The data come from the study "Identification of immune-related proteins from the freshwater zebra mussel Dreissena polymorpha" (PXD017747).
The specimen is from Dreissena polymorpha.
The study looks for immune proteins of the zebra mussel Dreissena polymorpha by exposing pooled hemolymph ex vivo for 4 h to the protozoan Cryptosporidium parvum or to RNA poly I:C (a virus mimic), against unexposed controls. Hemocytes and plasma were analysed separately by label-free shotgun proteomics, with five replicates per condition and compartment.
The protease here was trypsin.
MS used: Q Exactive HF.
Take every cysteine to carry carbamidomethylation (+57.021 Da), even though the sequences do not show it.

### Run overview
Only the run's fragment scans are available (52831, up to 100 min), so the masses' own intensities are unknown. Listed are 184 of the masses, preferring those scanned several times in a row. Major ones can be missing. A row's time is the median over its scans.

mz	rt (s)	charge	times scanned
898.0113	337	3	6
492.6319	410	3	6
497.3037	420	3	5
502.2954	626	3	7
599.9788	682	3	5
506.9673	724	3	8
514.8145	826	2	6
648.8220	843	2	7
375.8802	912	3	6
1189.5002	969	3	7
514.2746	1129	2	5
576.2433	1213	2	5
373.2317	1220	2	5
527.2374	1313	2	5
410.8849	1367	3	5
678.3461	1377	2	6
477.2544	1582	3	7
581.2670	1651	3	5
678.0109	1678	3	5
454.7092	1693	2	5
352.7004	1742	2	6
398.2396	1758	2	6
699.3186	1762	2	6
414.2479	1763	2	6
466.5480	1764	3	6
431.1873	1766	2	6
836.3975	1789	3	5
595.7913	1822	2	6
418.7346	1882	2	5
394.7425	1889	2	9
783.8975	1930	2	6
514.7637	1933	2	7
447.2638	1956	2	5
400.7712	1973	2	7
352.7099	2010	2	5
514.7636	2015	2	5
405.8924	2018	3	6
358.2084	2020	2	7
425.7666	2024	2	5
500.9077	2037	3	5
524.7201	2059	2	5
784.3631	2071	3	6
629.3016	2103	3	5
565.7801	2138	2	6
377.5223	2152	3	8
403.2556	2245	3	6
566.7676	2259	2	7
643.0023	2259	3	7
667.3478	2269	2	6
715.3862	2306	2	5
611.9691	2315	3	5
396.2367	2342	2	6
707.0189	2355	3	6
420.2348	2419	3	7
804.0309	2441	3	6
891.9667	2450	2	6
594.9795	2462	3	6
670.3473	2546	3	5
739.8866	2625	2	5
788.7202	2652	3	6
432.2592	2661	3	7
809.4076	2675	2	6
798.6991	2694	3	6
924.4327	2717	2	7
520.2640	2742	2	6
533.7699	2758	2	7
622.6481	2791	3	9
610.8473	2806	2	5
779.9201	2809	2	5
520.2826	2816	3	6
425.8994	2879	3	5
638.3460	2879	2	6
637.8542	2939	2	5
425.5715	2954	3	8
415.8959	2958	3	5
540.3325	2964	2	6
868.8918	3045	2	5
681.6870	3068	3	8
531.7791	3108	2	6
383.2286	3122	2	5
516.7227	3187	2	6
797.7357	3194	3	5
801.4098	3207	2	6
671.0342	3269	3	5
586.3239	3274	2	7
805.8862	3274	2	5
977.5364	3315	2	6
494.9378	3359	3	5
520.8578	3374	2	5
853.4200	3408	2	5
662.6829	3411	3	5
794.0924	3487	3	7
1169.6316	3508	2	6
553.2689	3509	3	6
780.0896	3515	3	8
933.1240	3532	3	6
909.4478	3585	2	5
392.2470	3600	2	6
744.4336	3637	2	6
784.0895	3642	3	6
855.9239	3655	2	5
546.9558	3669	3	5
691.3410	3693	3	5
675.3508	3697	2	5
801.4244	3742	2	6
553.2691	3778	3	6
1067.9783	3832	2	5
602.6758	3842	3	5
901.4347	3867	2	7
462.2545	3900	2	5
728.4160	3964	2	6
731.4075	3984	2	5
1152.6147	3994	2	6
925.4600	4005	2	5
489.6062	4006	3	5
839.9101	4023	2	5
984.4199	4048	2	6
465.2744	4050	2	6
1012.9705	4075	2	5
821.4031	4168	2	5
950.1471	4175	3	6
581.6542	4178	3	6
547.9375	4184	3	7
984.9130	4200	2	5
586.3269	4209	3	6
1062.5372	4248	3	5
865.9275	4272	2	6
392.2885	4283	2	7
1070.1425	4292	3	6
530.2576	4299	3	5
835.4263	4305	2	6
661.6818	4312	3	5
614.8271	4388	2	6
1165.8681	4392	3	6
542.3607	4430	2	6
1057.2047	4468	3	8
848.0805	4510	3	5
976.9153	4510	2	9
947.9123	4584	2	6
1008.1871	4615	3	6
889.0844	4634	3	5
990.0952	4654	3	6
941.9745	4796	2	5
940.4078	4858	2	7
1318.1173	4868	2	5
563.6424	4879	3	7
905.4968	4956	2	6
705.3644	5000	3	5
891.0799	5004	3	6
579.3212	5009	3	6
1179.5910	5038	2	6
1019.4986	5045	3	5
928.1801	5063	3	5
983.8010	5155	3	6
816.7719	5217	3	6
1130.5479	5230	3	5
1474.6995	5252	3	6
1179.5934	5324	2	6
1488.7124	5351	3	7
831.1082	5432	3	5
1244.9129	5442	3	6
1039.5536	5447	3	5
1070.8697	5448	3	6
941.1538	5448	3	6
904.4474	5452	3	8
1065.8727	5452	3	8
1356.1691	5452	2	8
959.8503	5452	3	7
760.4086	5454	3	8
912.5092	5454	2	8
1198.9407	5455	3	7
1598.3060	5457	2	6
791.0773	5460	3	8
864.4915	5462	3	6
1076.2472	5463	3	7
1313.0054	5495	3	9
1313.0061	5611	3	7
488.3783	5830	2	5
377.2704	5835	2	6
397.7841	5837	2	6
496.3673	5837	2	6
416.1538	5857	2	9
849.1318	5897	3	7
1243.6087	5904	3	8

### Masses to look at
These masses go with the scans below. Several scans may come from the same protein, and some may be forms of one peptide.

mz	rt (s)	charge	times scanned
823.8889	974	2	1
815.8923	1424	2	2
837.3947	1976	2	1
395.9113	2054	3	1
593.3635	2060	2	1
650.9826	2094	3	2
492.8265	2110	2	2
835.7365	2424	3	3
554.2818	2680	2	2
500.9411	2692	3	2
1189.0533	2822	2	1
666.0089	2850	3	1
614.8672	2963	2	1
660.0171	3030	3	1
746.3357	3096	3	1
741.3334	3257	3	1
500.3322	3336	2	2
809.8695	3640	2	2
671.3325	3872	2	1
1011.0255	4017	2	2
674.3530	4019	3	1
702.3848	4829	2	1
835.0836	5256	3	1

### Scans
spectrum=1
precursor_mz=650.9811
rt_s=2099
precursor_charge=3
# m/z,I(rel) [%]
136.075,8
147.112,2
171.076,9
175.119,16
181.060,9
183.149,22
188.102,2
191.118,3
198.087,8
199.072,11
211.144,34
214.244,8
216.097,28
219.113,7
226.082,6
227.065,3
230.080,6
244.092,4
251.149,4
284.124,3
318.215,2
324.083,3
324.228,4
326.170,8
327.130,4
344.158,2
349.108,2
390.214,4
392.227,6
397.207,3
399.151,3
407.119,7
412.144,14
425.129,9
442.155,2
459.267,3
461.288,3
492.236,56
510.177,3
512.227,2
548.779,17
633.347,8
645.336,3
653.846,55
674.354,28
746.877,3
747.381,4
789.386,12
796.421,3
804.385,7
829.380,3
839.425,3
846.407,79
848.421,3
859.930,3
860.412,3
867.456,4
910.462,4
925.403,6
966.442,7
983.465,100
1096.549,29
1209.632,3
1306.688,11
Peptide: no peptide assigned

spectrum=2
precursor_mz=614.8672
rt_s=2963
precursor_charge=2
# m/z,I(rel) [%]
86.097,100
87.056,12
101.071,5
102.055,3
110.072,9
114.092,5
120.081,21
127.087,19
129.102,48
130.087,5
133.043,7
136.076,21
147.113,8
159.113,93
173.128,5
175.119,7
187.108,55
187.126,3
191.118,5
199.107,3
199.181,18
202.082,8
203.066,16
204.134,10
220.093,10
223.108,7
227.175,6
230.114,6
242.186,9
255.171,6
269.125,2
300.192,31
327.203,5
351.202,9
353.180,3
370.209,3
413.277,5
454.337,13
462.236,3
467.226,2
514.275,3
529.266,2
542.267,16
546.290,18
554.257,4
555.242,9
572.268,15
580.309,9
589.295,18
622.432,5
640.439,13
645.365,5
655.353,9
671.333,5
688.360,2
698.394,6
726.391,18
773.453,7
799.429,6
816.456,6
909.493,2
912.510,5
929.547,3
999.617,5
Peptide: SVIIKVPTK(carb)NS
ID confidence: good
Other candidates: -
Source protein: aldehyde dehydrogenase (NAD(+)) (DPMN_103504, A0A9D4HA63)
Interpreted peaks:
- imm L/I, 86.097
- imm N, 87.056
- a2, 159.113
- b2, 187.108
- internal PT, 199.107
- internal II-CO, 199.181
- y2-H2O, 202.082
- y2-NH3, 203.066
- y2, 220.093
- internal II, 227.175
- internal IK, 242.186
- b3, 300.192
- internal PTK(carb), 370.209
- b4, 413.277
- internal VIIK, 454.337
- y5-NH3, 572.268
- y5, 589.295
- b6-H2O, 622.432
- b6, 640.439
- y6-NH3, 671.333
- y6, 688.360
- y7-NH3, 799.429
- y7, 816.456
- y8-NH3, 912.510
- y8, 929.547

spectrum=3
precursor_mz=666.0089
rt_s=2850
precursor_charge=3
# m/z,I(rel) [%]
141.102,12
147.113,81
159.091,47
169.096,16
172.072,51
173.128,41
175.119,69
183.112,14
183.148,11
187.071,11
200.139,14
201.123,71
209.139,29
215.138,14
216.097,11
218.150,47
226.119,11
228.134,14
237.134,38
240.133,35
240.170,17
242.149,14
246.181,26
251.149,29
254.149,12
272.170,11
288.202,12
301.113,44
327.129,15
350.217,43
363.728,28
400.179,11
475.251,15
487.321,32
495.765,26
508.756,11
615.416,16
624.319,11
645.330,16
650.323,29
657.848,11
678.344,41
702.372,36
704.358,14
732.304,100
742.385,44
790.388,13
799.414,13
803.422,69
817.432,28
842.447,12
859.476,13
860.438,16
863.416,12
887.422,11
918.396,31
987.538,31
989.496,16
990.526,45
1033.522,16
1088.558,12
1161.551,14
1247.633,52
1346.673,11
Peptide: NGEVLHVMEGADEKGLVAK
ID confidence: firm
Other candidates: -
Source protein: Thioredoxin (DPMN_104964, A0A9D4K210)
Interpreted peaks:
- y1, 147.113
- b2, 172.072
- y2-H2O, 200.139
- y2-NH3, 201.123
- y2, 218.150
- b3, 301.113
- internal VLH, 350.217
- y7-H2O++, 363.728
- b4, 400.179
- y5, 487.321
- y6, 615.416
- y12++, 624.319
- b6, 650.323
- y14++, 742.385
- y8-NH3, 842.447
- y8, 859.476
- b8-NH3, 863.416
- y10, 987.538
- y12, 1247.633
- y13, 1346.673

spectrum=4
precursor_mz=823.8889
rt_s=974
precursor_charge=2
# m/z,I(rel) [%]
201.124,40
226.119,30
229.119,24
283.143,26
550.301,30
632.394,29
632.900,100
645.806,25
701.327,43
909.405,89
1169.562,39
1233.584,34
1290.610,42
Peptide: VEQGPQVDEDQM(ox)KK
ID confidence: good
Other candidates: -
Source protein: aldehyde dehydrogenase (NAD(+)) (DPMN_103504, A0A9D4HA63)
Interpreted peaks:
- a2, 201.124
- internal PQ, 226.119
- b2, 229.119
- internal QGP, 283.143
- y4, 550.301
- y11++, 645.806
- y12-NH3++, 701.327
- y7, 909.405
- y10, 1233.584
- y11, 1290.610

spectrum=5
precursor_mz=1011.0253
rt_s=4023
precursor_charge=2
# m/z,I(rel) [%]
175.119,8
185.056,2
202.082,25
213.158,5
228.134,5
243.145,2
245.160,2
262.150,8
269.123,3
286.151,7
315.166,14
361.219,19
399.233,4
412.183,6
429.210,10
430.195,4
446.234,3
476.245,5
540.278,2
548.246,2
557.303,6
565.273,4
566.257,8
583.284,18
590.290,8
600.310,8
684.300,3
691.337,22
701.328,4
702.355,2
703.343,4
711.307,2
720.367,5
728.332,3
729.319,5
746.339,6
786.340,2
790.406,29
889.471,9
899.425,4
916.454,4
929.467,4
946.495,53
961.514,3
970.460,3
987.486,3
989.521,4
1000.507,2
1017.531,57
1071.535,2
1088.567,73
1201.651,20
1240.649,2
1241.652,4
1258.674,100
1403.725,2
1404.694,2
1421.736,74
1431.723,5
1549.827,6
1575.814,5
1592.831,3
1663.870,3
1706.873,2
Peptide: SNLNK(carb)YGLAAGVVTNDVSR
ID confidence: good
Other candidates: -
Source protein: aldehyde dehydrogenase (NAD(+)) (DPMN_103504, A0A9D4HA63)
Interpreted peaks:
- y1, 175.119
- b2-NH3, 185.056
- b2, 202.082
- internal NL, 228.134
- y2, 262.150
- internal NK(carb), 286.151
- b3, 315.166
- y3, 361.219
- internal LNK(carb), 399.233
- b4-NH3, 412.183
- b4, 429.210
- internal VTND, 430.195
- y4, 476.245
- b5-NH3, 583.284
- y5, 590.290
- b5, 600.310
- y6, 691.337
- b6-NH3, 746.339
- y7, 790.406
- y8, 889.471
- b8-NH3, 916.454
- y9-NH3, 929.467
- y9, 946.495
- b9-NH3, 987.486
- y10-NH3, 1000.507
- y10, 1017.531
- y11-NH3, 1071.535
- y11, 1088.567
- y12, 1201.651
- y13-NH3, 1241.652
- y13, 1258.674
- y14-H2O, 1403.725
- y14, 1421.736
- y15-NH3, 1575.814
- y15, 1592.831
- y16, 1706.873

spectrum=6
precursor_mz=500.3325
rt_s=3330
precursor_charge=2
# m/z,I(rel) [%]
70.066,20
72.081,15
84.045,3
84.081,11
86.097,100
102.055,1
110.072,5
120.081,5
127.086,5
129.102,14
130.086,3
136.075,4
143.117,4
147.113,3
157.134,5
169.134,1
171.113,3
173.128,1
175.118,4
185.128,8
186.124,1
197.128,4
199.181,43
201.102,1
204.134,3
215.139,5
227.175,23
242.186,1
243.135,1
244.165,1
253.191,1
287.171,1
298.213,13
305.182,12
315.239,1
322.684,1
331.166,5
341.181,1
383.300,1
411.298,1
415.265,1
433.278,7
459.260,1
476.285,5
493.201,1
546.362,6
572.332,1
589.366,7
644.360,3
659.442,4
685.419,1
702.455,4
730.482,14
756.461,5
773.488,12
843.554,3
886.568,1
Peptide: ILALIK(carb)TGK
ID confidence: good
Other candidates: -
Source protein: aldehyde dehydrogenase (NAD(+)) (DPMN_103504, A0A9D4HA63)
Interpreted peaks:
- imm K-NH3, 84.081
- imm L/I, 86.097
- y1-H2O, 129.102
- y1-NH3, 130.086
- y1, 147.113
- internal LA-CO, 157.134
- internal LA, 185.128
- y2-H2O, 186.124
- a2, 199.181
- y2, 204.134
- b2, 227.175
- y3-H2O, 287.171
- b3, 298.213
- y3, 305.182
- a4, 383.300
- b4, 411.298
- y4-NH3, 459.260
- y4, 476.285
- y5, 589.366
- y6-NH3, 685.419
- y6, 702.455
- y7-NH3, 756.461
- y7, 773.488
- y8, 886.568

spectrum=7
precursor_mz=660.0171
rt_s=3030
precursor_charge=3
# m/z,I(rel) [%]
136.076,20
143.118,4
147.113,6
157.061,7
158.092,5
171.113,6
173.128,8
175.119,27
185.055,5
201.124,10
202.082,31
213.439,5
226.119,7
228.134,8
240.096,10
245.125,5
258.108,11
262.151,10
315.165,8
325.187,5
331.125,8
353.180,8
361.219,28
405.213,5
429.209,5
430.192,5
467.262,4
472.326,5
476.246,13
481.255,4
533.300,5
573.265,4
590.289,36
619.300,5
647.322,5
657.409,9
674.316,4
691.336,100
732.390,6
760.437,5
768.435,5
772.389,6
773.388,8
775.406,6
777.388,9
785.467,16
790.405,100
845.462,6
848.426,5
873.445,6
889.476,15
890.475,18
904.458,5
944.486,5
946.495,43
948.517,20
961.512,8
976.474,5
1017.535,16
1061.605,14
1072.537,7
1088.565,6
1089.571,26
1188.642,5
Against scan 5, the neutral mass is about 43.01 Da lighter. Shared peaks include scan 5's y4, y5, y6, y7, y8, y9, y10 and y11.
Peptide: SNLNKYGLAAGVVTNDVSR
ID confidence: firm
Other candidates: -
Source protein: aldehyde dehydrogenase (NAD(+)) (DPMN_103504, A0A9D4HA63)
Interpreted peaks:
- imm Y, 136.076
- internal GL-CO, 143.118
- y1-NH3, 158.092
- internal GL, 171.113
- internal VT-CO, 173.128
- y1, 175.119
- b2-NH3, 185.055
- internal VT, 201.124
- b2, 202.082
- internal NL, 228.134
- y2-NH3, 245.125
- y2, 262.151
- b3, 315.165
- internal TND, 331.125
- y3, 361.219
- internal YGLA, 405.213
- b4, 429.209
- internal VTND, 430.192
- y4, 476.246
- b9++, 481.255
- y5-NH3, 573.265
- y5, 590.289
- y6-NH3, 674.316
- y6, 691.336
- y7-H2O, 772.389
- b7, 777.388
- y7, 790.405
- b8-NH3, 873.445
- y8, 889.476
- b8, 890.475
- b9-NH3, 944.486
- y9, 946.495
- b9, 961.512
- y10, 1017.535
- b11-NH3, 1072.537
- y11, 1088.565
- b11, 1089.571
- b12, 1188.642

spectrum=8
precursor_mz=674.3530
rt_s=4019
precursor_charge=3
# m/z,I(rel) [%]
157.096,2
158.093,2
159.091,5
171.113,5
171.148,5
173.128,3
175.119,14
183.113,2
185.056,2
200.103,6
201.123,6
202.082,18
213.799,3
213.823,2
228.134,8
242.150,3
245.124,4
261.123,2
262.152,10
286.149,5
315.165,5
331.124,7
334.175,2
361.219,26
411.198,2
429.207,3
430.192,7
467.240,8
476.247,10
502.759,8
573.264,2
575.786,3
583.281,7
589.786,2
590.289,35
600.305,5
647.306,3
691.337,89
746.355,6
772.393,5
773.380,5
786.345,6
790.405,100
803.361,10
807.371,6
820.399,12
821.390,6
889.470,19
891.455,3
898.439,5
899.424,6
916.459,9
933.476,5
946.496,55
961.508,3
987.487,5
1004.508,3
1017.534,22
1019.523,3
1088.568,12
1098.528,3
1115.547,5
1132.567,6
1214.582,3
The same neutral mass as scan 5, at another charge and at about the same time. Recurring here: scan 5's y4, y5, y6, y7, y8, y9, y10 and y11.
Peptide: SNLNK(carb)YGLAAGVVTNDVSR
ID confidence: good
Other candidates: -
Source protein: aldehyde dehydrogenase (NAD(+)) (DPMN_103504, A0A9D4HA63)
Interpreted peaks:
- internal GV, 157.096
- y1-NH3, 158.093
- internal GL, 171.113
- internal VT-CO, 173.128
- y1, 175.119
- internal VT-H2O, 183.113
- b2-NH3, 185.056
- internal AAG, 200.103
- internal VT, 201.123
- b2, 202.082
- internal NL, 228.134
- internal GLA, 242.150
- y2-NH3, 245.124
- y2, 262.152
- internal NK(carb), 286.149
- b3, 315.165
- internal TND, 331.124
- internal YGL, 334.175
- y3, 361.219
- b4-H2O, 411.198
- b4, 429.207
- internal VTND, 430.192
- b8++, 467.240
- y4, 476.247
- b9++, 502.759
- y5-NH3, 573.264
- b5-NH3, 583.281
- y5, 590.289
- b5, 600.305
- y6, 691.337
- b6-NH3, 746.355
- y7-H2O, 772.393
- y7-NH3, 773.380
- y7, 790.405
- b7-NH3, 803.361
- b7, 820.399
- y8, 889.470
- b8-NH3, 916.459
- b8, 933.476
- y9, 946.496
- b9-NH3, 987.487
- b9, 1004.508
- y10, 1017.534
- y11, 1088.568
- b11-NH3, 1115.547
- b11, 1132.567

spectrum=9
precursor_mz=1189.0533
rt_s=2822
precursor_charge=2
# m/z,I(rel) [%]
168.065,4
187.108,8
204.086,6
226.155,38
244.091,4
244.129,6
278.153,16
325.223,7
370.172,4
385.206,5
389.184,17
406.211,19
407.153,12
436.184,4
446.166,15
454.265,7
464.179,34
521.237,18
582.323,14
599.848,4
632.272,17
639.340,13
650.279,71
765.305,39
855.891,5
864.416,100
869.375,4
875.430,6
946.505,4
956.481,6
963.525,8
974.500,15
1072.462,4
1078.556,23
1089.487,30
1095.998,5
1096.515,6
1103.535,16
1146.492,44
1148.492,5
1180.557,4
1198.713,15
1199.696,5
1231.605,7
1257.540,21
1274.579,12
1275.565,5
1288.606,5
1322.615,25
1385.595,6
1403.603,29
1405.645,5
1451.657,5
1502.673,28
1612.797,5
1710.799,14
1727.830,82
Peptide: SVGSGFDPKVEQGPQVDEDQMK
ID confidence: firm
Other candidates: -
Source protein: aldehyde dehydrogenase (NAD(+)) (DPMN_103504, A0A9D4HA63)
Interpreted peaks:
- b2, 187.108
- internal PK, 226.155
- internal DQ, 244.091
- b3, 244.129
- y2, 278.153
- internal PKV, 325.223
- b5-H2O, 370.172
- y3-NH3, 389.184
- y3, 406.211
- internal SGFD, 407.153
- internal PKVE, 454.265
- y4, 521.237
- internal PKVEQ, 582.323
- b7-H2O, 632.272
- b7, 650.279
- y6, 765.305
- b17-NH3++, 855.891
- b17++, 864.416
- b9, 875.430
- a10, 946.505
- b10-H2O, 956.481
- b10, 974.500
- y9-NH3, 1072.462
- y9, 1089.487
- y20++, 1095.998
- b11, 1103.535
- y10, 1146.492
- parent-NH3++, 1180.557
- b12, 1231.605
- y11-NH3, 1257.540
- y11, 1274.579
- b13, 1288.606
- y12-H2O, 1385.595
- y12, 1403.603
- y13, 1502.673
- b16, 1612.797
- b17-NH3, 1710.799
- b17, 1727.830

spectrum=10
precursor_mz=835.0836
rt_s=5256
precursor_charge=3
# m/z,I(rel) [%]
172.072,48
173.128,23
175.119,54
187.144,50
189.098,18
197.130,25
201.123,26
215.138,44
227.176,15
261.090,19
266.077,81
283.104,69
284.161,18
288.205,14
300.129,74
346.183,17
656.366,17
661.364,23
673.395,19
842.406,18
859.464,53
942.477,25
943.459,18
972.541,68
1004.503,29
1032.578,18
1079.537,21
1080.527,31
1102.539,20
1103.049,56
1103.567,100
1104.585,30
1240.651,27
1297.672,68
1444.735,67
Peptide: NGQPVSFTDIFGHMIGETLLGNR
ID confidence: firm
Other candidates: -
Source protein: Phospholipase A2 (DPMN_033709, A0A9D4M668)
Interpreted peaks:
- b2, 172.072
- y1, 175.119
- internal TL-CO, 187.144
- internal PV, 197.130
- internal TL, 215.138
- internal LL, 227.176
- b3-NH3, 283.104
- internal PVS, 284.161
- b3, 300.129
- y3, 346.183
- y6-NH3, 656.366
- y6, 673.395
- b16-H2O++, 842.406
- y8, 859.464
- y9, 972.541
- y18++, 1004.503
- b20++, 1079.537
- y11, 1240.651
- y12, 1297.672
- y13, 1444.735

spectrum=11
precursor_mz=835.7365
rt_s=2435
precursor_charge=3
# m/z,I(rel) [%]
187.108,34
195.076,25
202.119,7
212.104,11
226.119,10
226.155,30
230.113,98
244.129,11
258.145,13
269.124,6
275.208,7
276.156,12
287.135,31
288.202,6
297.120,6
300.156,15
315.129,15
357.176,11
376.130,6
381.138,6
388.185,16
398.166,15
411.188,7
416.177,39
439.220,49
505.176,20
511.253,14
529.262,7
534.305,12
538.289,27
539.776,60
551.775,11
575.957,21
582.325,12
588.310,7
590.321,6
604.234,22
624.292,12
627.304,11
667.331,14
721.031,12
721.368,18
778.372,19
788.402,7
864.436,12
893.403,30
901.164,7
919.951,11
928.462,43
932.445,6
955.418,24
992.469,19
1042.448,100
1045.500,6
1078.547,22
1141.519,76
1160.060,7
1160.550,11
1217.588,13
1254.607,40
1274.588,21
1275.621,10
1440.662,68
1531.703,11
Against scan 9, the neutral mass is about 128.10 Da heavier. Shared peaks include that scan's b2 and b3. Moved by the same mass, divided by the ion's charge: that scan's y3 to 534.305 (y4 here), y6 to 893.403 (y7 here), y9 to 1217.588 (y10 here), y12 to 1531.703 (y13 here), y20++ to 1160.060 (y21++ here).
Peptide: SVGSGFDPKVEQGPQVDEDQMKK
ID confidence: firm
Other candidates: -
Source protein: aldehyde dehydrogenase (NAD(+)) (DPMN_103504, A0A9D4HA63)
Interpreted peaks:
- b2, 187.108
- b3-H2O, 226.119
- b3, 244.129
- y2, 275.208
- b5, 388.185
- y4, 534.305
- y6, 778.372
- y7, 893.403
- y16-NH3++, 919.951
- y16++, 928.462
- y8, 992.469
- y21++, 1160.060
- y10, 1217.588
- y13, 1531.703

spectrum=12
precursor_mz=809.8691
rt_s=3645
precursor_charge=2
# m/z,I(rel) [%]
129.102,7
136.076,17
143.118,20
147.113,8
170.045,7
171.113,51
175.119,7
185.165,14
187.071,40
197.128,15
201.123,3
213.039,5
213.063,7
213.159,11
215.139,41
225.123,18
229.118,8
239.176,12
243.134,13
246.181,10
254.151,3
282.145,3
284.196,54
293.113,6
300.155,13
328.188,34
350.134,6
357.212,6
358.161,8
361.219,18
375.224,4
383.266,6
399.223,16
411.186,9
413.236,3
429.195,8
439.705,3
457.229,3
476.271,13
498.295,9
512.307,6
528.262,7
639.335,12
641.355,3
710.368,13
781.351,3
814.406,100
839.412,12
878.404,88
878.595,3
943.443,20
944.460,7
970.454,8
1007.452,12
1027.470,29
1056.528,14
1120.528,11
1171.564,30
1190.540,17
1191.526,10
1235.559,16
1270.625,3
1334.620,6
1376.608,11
Peptide: ELGEYGMEAYTEVK
ID confidence: firm
Other candidates: -
Source protein: aldehyde dehydrogenase (NAD(+)) (DPMN_103504, A0A9D4HA63)
Interpreted peaks:
- y1-H2O, 129.102
- imm Y, 136.076
- y1, 147.113
- a2, 215.139
- b2-H2O, 225.123
- b2, 243.134
- y2, 246.181
- b3-H2O, 282.145
- b3, 300.155
- internal GEY, 350.134
- y3-H2O, 357.212
- y3, 375.224
- b4-H2O, 411.186
- b4, 429.195
- y4, 476.271
- y5, 639.335
- y6, 710.368
- y7, 839.412
- y8, 970.454
- y9, 1027.470
- y10, 1190.540
- y12, 1376.608
Probable second peptide in the scan: AVLVDLEPGTM(ox)DSVR (2+, m/z 809.41): b2 171.113, y1 175.119, b3 284.196, y3 361.219, b4 383.266, b5 498.295, y7 781.351, y8 878.404, y9 1007.452, y10 1120.528, y11 1235.559, y12 1334.620

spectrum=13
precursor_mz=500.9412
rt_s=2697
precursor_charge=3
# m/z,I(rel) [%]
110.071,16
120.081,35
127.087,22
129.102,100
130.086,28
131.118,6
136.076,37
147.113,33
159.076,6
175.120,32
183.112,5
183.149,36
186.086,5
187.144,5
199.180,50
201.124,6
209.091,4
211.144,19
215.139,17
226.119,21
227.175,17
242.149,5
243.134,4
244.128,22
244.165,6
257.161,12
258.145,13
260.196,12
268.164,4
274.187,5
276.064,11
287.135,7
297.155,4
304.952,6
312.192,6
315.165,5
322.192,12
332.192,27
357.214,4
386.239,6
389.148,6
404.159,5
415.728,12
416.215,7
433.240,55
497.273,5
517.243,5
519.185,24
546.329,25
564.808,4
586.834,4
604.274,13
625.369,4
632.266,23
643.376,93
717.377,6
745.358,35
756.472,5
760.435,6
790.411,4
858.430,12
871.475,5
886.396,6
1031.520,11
Peptide: ILDKCDLPLTGQK
ID confidence: firm
Other candidates: -
Source protein: Uncharacterized protein (DPMN_089938, A0A9D4KX91)
Interpreted peaks:
- y1-H2O, 129.102
- y1-NH3, 130.086
- y1, 147.113
- internal TG, 159.076
- internal LP-CO, 183.149
- internal GQ, 186.086
- internal LT-CO, 187.144
- a2, 199.180
- internal LP, 211.144
- internal LT, 215.139
- b2, 227.175
- internal DK, 244.128
- y2-H2O, 257.161
- y2-NH3, 258.145
- internal CD, 276.064
- internal TGQ, 287.135
- internal PLT, 312.192
- y3-NH3, 315.165
- y6++, 322.192
- y3, 332.192
- internal LDK, 357.214
- internal CDL, 389.148
- internal DKC, 404.159
- y4-NH3, 416.215
- y4, 433.240
- internal PLTGQ, 497.273
- internal LDKC, 517.243
- internal DKCD, 519.185
- y5, 546.329
- y6-H2O, 625.369
- y6, 643.376
- b6, 745.358
- y7, 756.472
- b7, 858.430
- y8, 871.475
- y9, 1031.520

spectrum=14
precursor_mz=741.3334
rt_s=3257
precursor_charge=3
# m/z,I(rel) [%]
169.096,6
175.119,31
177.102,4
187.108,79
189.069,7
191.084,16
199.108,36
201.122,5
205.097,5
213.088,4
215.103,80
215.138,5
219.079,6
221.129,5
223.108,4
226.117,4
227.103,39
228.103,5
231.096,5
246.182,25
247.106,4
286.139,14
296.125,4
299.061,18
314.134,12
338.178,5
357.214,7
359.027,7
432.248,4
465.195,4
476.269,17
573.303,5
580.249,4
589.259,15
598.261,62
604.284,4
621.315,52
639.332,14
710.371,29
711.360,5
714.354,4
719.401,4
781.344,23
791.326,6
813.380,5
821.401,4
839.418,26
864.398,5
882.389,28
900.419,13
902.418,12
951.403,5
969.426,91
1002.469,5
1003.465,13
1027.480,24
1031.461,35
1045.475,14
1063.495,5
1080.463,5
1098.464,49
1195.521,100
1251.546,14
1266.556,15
Peptide: MSGNGRELGEYGMEAYTEVK via the M+1 peak
ID confidence: firm
Other candidates: -
Source protein: aldehyde dehydrogenase (NAD(+)) (DPMN_103504, A0A9D4HA63)
Interpreted peaks:
- a2, 191.084
- b2, 219.079
- y2, 246.182
- y3-H2O, 357.214
- y4, 476.269
- y5, 639.332
- y6, 710.371
- y7-H2O, 821.401
- y7, 839.418
- b9, 902.418
- a10, 1003.465
- y9, 1027.480
- b10, 1031.461
- y19++, 1045.475
- b12, 1251.546

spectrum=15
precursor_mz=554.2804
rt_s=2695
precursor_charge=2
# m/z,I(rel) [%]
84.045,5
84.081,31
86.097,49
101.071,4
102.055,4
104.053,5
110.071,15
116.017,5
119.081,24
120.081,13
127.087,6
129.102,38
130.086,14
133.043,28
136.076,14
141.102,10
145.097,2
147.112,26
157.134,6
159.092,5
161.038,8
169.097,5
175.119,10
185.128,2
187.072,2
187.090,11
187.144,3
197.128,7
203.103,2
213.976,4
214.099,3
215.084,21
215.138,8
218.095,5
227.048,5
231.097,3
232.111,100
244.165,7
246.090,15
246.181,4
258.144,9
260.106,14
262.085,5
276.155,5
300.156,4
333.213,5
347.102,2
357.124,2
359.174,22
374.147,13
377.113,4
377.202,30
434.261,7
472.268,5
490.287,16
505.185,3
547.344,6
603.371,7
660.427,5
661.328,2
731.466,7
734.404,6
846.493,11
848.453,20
Peptide: CVNMIITEK
ID confidence: firm
Other candidates: -
Source protein: Uncharacterized protein (DPMN_089938, A0A9D4KX91)
Interpreted peaks:
- imm E-H2O, 84.045
- imm K-NH3, 84.081
- imm L/I, 86.097
- imm E, 102.055
- imm M, 104.053
- y1-H2O, 129.102
- y1-NH3, 130.086
- a1, 133.043
- y1, 147.112
- internal IT-CO, 187.144
- internal IT-H2O, 197.128
- internal TE-CO, 203.103
- internal IT, 215.138
- internal NM-CO, 218.095
- internal TE, 231.097
- a2, 232.111
- internal NM, 246.090
- y2-H2O, 258.144
- b2, 260.106
- y2, 276.155
- b3-NH3, 357.124
- internal NMI, 359.174
- b3, 374.147
- y3, 377.202
- y4, 490.287
- b4, 505.185
- y5, 603.371
- y6, 734.404
- y7, 848.453

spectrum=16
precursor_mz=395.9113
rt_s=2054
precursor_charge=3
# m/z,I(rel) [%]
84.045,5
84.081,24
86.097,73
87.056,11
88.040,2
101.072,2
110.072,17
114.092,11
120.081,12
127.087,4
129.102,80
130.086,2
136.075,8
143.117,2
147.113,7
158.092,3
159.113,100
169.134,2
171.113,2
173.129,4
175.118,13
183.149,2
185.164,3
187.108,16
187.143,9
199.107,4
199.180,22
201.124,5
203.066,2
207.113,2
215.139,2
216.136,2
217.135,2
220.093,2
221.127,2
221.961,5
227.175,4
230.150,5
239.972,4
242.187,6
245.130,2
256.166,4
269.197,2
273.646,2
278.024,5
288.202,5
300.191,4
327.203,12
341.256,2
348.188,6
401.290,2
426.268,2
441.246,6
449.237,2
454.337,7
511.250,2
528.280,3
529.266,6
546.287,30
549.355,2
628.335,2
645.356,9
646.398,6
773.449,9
Relative to scan 2, the neutral mass is about 43.01 Da lighter. Shared peaks include scan 2's b2, b3 and y2. Shifted by that mass: scan 2's y5 to 546.287, y6 to 645.356, y7 to 773.449.
Peptide: SVIIKVPTKNS
ID confidence: firm
Other candidates: -
Source protein: aldehyde dehydrogenase (NAD(+)) (DPMN_103504, A0A9D4HA63)
Interpreted peaks:
- imm K-NH3, 84.081
- imm L/I, 86.097
- imm N, 87.056
- y1-H2O, 88.040
- a2, 159.113
- internal PT-CO, 171.113
- b2, 187.108
- internal PT, 199.107
- internal II-CO, 199.180
- y2-NH3, 203.066
- y2, 220.093
- internal II, 227.175
- internal TK, 230.150
- internal IK, 242.187
- y5++, 273.646
- b3, 300.191
- internal PTK, 327.203
- internal IKV, 341.256
- y3, 348.188
- internal KVPT, 426.268
- internal PTKN, 441.246
- y4, 449.237
- internal VIIK, 454.337
- y5-H2O, 528.280
- y5-NH3, 529.266
- y5, 546.287
- y6-NH3, 628.335
- y6, 645.356
- y7, 773.449

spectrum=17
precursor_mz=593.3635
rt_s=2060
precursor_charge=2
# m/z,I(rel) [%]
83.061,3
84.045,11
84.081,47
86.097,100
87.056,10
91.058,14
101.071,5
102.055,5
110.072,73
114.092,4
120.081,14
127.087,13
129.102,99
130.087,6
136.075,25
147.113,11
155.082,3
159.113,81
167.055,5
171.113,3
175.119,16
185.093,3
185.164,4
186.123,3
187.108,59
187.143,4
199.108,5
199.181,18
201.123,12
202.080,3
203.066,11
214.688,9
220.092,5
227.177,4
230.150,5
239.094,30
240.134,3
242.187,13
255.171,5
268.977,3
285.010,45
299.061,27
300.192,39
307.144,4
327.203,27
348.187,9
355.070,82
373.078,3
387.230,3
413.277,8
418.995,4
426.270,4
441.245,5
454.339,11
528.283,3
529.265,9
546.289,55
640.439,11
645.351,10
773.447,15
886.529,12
The same neutral mass as scan 16, at another charge and at about the same time. Shared peaks include scan 16's b2, b3, y2, y3, y5, y6 and y7.
Peptide: SVIIKVPTKNS
ID confidence: firm
Other candidates: -
Source protein: aldehyde dehydrogenase (NAD(+)) (DPMN_103504, A0A9D4HA63)
Interpreted peaks:
- imm K-NH3, 84.081
- imm L/I, 86.097
- imm N, 87.056
- a2, 159.113
- b2, 187.108
- y2-H2O, 202.080
- y2-NH3, 203.066
- y2, 220.092
- b3, 300.192
- internal PTK, 327.203
- y3, 348.187
- y7++, 387.230
- b4, 413.277
- internal KVPT, 426.270
- internal PTKN, 441.245
- internal VIIK, 454.339
- y5-H2O, 528.283
- y5-NH3, 529.265
- y5, 546.289
- b6, 640.439
- y6, 645.351
- y7, 773.447
- y8, 886.529

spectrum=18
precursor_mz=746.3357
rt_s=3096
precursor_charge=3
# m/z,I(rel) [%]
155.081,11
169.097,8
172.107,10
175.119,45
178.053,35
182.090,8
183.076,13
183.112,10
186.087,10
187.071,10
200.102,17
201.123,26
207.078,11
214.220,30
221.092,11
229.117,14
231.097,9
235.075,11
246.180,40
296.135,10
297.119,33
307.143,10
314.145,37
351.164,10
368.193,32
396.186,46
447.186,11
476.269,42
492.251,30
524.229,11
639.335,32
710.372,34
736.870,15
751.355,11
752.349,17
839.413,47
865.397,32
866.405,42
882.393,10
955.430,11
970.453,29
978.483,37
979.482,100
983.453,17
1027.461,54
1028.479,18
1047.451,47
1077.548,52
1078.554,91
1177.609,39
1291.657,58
Against scan 12, the neutral mass is about 618.26 Da heavier. Recurring here: scan 12's y2, y4, y5, y6, y7 and y8. Shifted by that mass: scan 12's b4 to 1047.451 (b10 here).
Peptide: M(ox)SGNGRELGEYGMEAYTEVK
ID confidence: good
Other candidates: -
Source protein: aldehyde dehydrogenase (NAD(+)) (DPMN_103504, A0A9D4HA63)
Interpreted peaks:
- a2, 207.078
- b2, 235.075
- y2, 246.180
- y4, 476.269
- b10++, 524.229
- y5, 639.335
- y6, 710.372
- y7, 839.413
- y8, 970.453
- b10-CH4SO, 983.453
- b10, 1047.451

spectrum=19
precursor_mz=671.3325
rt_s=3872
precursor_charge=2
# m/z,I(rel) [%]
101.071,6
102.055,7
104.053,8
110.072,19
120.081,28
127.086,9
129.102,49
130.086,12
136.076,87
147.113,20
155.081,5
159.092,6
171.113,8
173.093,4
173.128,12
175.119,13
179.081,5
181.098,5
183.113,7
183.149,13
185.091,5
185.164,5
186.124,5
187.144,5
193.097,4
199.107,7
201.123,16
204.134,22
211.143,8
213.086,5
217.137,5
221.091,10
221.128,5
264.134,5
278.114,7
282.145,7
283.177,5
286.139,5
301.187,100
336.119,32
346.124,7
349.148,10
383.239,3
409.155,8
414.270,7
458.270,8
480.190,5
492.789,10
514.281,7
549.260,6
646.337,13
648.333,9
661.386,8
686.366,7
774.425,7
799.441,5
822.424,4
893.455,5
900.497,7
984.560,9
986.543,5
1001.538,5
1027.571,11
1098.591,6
Peptide: YGDLANYMIPGK
ID confidence: firm
Other candidates: -
Source protein: Uncharacterized protein (DPMN_089938, A0A9D4KX91)
Interpreted peaks:
- imm M, 104.053
- internal PG-CO, 127.086
- y1-H2O, 129.102
- y1-NH3, 130.086
- imm Y, 136.076
- y1, 147.113
- internal PG, 155.081
- internal IP-CO, 183.149
- y2-H2O, 186.124
- a2, 193.097
- y2, 204.134
- internal IP, 211.143
- b2, 221.091
- internal NY, 278.114
- y3-H2O, 283.177
- internal GDL, 286.139
- y3, 301.187
- b3, 336.119
- internal ANY, 349.148
- internal NYM, 409.155
- y4, 414.270
- internal ANYM, 480.190
- y7, 822.424
- y8, 893.455

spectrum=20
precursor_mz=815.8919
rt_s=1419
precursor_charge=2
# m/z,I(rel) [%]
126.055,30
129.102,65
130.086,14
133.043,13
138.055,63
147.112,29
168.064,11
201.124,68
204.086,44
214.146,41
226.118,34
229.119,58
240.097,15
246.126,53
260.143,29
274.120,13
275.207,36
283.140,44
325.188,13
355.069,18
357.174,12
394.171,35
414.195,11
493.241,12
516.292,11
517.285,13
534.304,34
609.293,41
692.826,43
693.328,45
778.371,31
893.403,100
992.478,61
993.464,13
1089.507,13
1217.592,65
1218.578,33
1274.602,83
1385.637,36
Compared with scan 4, the neutral mass is about 15.99 Da lighter. Recurring here: that scan's b2. Moved by the same mass: scan 4's y4 to 534.304, y7 to 893.403, y10 to 1217.592, y11 to 1274.602.
Peptide: VEQGPQVDEDQMKK
ID confidence: firm
Other candidates: -
Source protein: aldehyde dehydrogenase (NAD(+)) (DPMN_103504, A0A9D4HA63)
Interpreted peaks:
- y1-H2O, 129.102
- y1-NH3, 130.086
- y1, 147.112
- a2, 201.124
- internal PQ, 226.118
- b2, 229.119
- internal MK, 260.143
- y2, 275.207
- internal QGP, 283.140
- internal PQV, 325.188
- b3, 357.174
- b4, 414.195
- b5-H2O, 493.241
- y4-H2O, 516.292
- y4-NH3, 517.285
- y4, 534.304
- y10++, 609.293
- y12-H2O++, 692.826
- y12-NH3++, 693.328
- y6, 778.371
- y7, 893.403
- y8, 992.478
- y10, 1217.592
- y11, 1274.602
- y12-NH3, 1385.637

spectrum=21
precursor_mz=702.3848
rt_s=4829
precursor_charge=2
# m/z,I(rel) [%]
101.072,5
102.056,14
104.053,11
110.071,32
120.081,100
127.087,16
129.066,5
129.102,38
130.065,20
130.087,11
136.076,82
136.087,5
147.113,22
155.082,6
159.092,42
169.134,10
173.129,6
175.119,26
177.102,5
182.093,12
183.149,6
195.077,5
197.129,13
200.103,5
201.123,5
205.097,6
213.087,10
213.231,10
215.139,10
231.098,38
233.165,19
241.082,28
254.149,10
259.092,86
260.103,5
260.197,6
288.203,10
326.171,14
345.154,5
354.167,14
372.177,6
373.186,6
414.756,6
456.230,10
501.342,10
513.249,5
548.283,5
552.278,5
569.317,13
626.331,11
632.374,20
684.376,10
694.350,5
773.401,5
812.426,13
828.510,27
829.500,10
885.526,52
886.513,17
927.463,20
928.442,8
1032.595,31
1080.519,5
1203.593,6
Peptide: EEIFGPVMQIIK
ID confidence: firm
Other candidates: -
Source protein: aldehyde dehydrogenase (NAD(+)) (DPMN_103504, A0A9D4HA63)
Interpreted peaks:
- imm Q, 101.072
- a1, 102.056
- imm M, 104.053
- imm F, 120.081
- internal GP-CO, 127.087
- y1-H2O, 129.102
- y1-NH3, 130.087
- y1, 147.113
- internal GP, 155.082
- internal PV-CO, 169.134
- internal FG-CO, 177.102
- internal PV, 197.129
- internal FG, 205.097
- a2, 231.098
- b2-H2O, 241.082
- internal GPV, 254.149
- b2, 259.092
- y2, 260.197
- b3-H2O, 354.167
- b3, 372.177
- y7++, 414.756
- internal PVMQ, 456.230
- y4, 501.342
- internal PVMQI, 569.317
- y5, 632.374
- y7, 828.510
- y8, 885.526
- y9, 1032.595

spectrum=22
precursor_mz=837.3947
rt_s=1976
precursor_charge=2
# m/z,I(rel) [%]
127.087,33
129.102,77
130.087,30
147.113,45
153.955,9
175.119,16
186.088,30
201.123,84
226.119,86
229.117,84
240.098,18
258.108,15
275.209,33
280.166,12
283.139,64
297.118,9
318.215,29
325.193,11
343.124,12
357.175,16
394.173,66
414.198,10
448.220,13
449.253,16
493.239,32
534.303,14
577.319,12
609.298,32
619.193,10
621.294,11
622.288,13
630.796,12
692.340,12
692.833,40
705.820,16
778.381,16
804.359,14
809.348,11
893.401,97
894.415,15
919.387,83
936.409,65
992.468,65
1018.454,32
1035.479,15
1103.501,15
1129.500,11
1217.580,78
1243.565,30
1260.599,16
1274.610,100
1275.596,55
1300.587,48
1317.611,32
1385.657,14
Against scan 20, this peptide measures about 43.01 Da heavier. Shared peaks include that scan's b2, b3, b4 and y1. Moved by the same mass: that scan's y2 to 318.215, y4 to 577.319, y7 to 936.409, y8 to 1035.479, y10 to 1260.599.
Peptide: VEQGPQVDEDQMK(carb)K
ID confidence: good
Other candidates: -
Source protein: aldehyde dehydrogenase (NAD(+)) (DPMN_103504, A0A9D4HA63)
Interpreted peaks:
- y1-H2O, 129.102
- y1-NH3, 130.087
- y1, 147.113
- internal QG, 186.088
- a2, 201.123
- internal PQ, 226.119
- b2, 229.117
- internal EQ-H2O, 240.098
- internal EQ, 258.108
- internal QGP, 283.139
- y2, 318.215
- b3, 357.175
- b4, 414.198
- y3, 449.253
- b5-H2O, 493.239
- y4, 577.319
- b6-H2O, 621.294
- b6-NH3, 622.288
- y10++, 630.796
- y5, 692.340
- y6-NH3, 804.359
- y7-NH3, 919.387
- y7, 936.409
- y8-NH3, 1018.454
- y8, 1035.479
- y10-NH3, 1243.565
- y10, 1260.599
- y11-NH3, 1300.587
- y11, 1317.611

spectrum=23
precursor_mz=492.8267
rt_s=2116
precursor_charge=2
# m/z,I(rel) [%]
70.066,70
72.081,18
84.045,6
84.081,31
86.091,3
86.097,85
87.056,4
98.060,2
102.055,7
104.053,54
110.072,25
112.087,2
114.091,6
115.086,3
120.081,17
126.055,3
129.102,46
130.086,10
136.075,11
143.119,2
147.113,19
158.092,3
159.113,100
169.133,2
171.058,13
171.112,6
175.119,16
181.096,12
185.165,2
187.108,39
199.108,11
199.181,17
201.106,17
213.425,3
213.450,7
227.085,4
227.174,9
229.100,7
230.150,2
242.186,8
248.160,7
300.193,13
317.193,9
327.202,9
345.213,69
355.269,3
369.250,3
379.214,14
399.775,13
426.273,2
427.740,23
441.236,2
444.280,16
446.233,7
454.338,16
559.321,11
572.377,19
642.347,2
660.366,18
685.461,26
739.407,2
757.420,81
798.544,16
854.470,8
Against scan 16, the neutral mass is about 201.07 Da lighter. The peaks in common include that scan's b2 and b3. Moved by the same mass: scan 16's y3 to 147.113 (y1 here), y4 to 248.160 (y2 here), y5 to 345.213 (y3 here), y6 to 444.280 (y4 here), y7 to 572.377 (y5 here).
Peptide: SVIIKVPTK
ID confidence: firm
Other candidates: -
Source protein: aldehyde dehydrogenase (NAD(+)) (DPMN_103504, A0A9D4HA63)
Interpreted peaks:
- imm P, 70.066
- imm V, 72.081
- imm K-NH3, 84.081
- imm L/I, 86.097
- y1-H2O, 129.102
- y1-NH3, 130.086
- y1, 147.113
- a2, 159.113
- internal PT-CO, 171.112
- internal PT-H2O, 181.096
- b2, 187.108
- internal PT, 199.108
- internal II-CO, 199.181
- internal II, 227.174
- y2-H2O, 230.150
- internal IK, 242.186
- y2, 248.160
- b3, 300.193
- y3-H2O, 327.202
- y3, 345.213
- internal IIK, 355.269
- b7++, 369.250
- y7++, 399.775
- y4-H2O, 426.273
- y4, 444.280
- internal VIIK, 454.338
- y5, 572.377
- y6, 685.461
- y7, 798.544
Probable second peptide in the scan: MPPTIEAAR (2+, m/z 493.26): y1 175.119, b2 229.100, y3 317.193, y4 446.233, y5 559.321, y6 660.366, y7 757.420, y8 854.470

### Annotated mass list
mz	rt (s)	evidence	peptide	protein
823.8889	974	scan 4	VEQGPQVDEDQM(ox)KK	aldehyde dehydrogenase (NAD(+)) (A0A9D4HA63)
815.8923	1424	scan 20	VEQGPQVDEDQMKK	aldehyde dehydrogenase (NAD(+)) (A0A9D4HA63)
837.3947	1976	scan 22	VEQGPQVDEDQMK(carb)K	aldehyde dehydrogenase (NAD(+)) (A0A9D4HA63)
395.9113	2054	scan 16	SVIIKVPTKNS	aldehyde dehydrogenase (NAD(+)) (A0A9D4HA63)
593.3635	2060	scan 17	SVIIKVPTKNS	aldehyde dehydrogenase (NAD(+)) (A0A9D4HA63)
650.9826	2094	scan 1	not assigned	-
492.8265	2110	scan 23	SVIIKVPTK	aldehyde dehydrogenase (NAD(+)) (A0A9D4HA63)
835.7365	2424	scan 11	SVGSGFDPKVEQGPQVDEDQMKK	aldehyde dehydrogenase (NAD(+)) (A0A9D4HA63)
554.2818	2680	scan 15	CVNMIITEK	Uncharacterized protein (A0A9D4KX91)
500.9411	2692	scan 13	ILDKCDLPLTGQK	Uncharacterized protein (A0A9D4KX91)
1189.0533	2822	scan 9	SVGSGFDPKVEQGPQVDEDQMK	aldehyde dehydrogenase (NAD(+)) (A0A9D4HA63)
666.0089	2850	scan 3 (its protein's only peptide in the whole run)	NGEVLHVMEGADEKGLVAK	Thioredoxin (A0A9D4K210) (rests on one peptide)
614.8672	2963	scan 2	SVIIKVPTK(carb)NS	aldehyde dehydrogenase (NAD(+)) (A0A9D4HA63)
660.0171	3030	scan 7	SNLNKYGLAAGVVTNDVSR	aldehyde dehydrogenase (NAD(+)) (A0A9D4HA63)
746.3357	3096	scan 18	M(ox)SGNGRELGEYGMEAYTEVK	aldehyde dehydrogenase (NAD(+)) (A0A9D4HA63)
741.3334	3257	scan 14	MSGNGRELGEYGMEAYTEVK via the M+1 peak	aldehyde dehydrogenase (NAD(+)) (A0A9D4HA63)
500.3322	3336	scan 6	ILALIK(carb)TGK	aldehyde dehydrogenase (NAD(+)) (A0A9D4HA63)
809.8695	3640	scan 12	ELGEYGMEAYTEVK	aldehyde dehydrogenase (NAD(+)) (A0A9D4HA63)
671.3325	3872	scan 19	YGDLANYMIPGK	Uncharacterized protein (A0A9D4KX91)
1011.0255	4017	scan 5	SNLNK(carb)YGLAAGVVTNDVSR	aldehyde dehydrogenase (NAD(+)) (A0A9D4HA63)
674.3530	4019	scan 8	SNLNK(carb)YGLAAGVVTNDVSR	aldehyde dehydrogenase (NAD(+)) (A0A9D4HA63)
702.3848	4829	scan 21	EEIFGPVMQIIK	aldehyde dehydrogenase (NAD(+)) (A0A9D4HA63)
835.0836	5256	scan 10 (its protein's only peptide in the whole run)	NGQPVSFTDIFGHMIGETLLGNR	Phospholipase A2 (A0A9D4M668) (rests on one peptide)

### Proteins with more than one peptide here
- Scans 2, 4, 5, 6, 7, 8, 9, 11, 12, 14, 16, 17, 18, 20, 21, 22 and 23: 10 peptides of aldehyde dehydrogenase (NAD(+)) (DPMN_103504, A0A9D4HA63). These scans cover residues 350-381, 418-429, 440-458 and 490-520 of its 520 residues.
- Scans 13, 15 and 19: 3 peptides of Uncharacterized protein (DPMN_089938, A0A9D4KX91). These scans cover residues 172-183 and 216-237 of its 285 residues.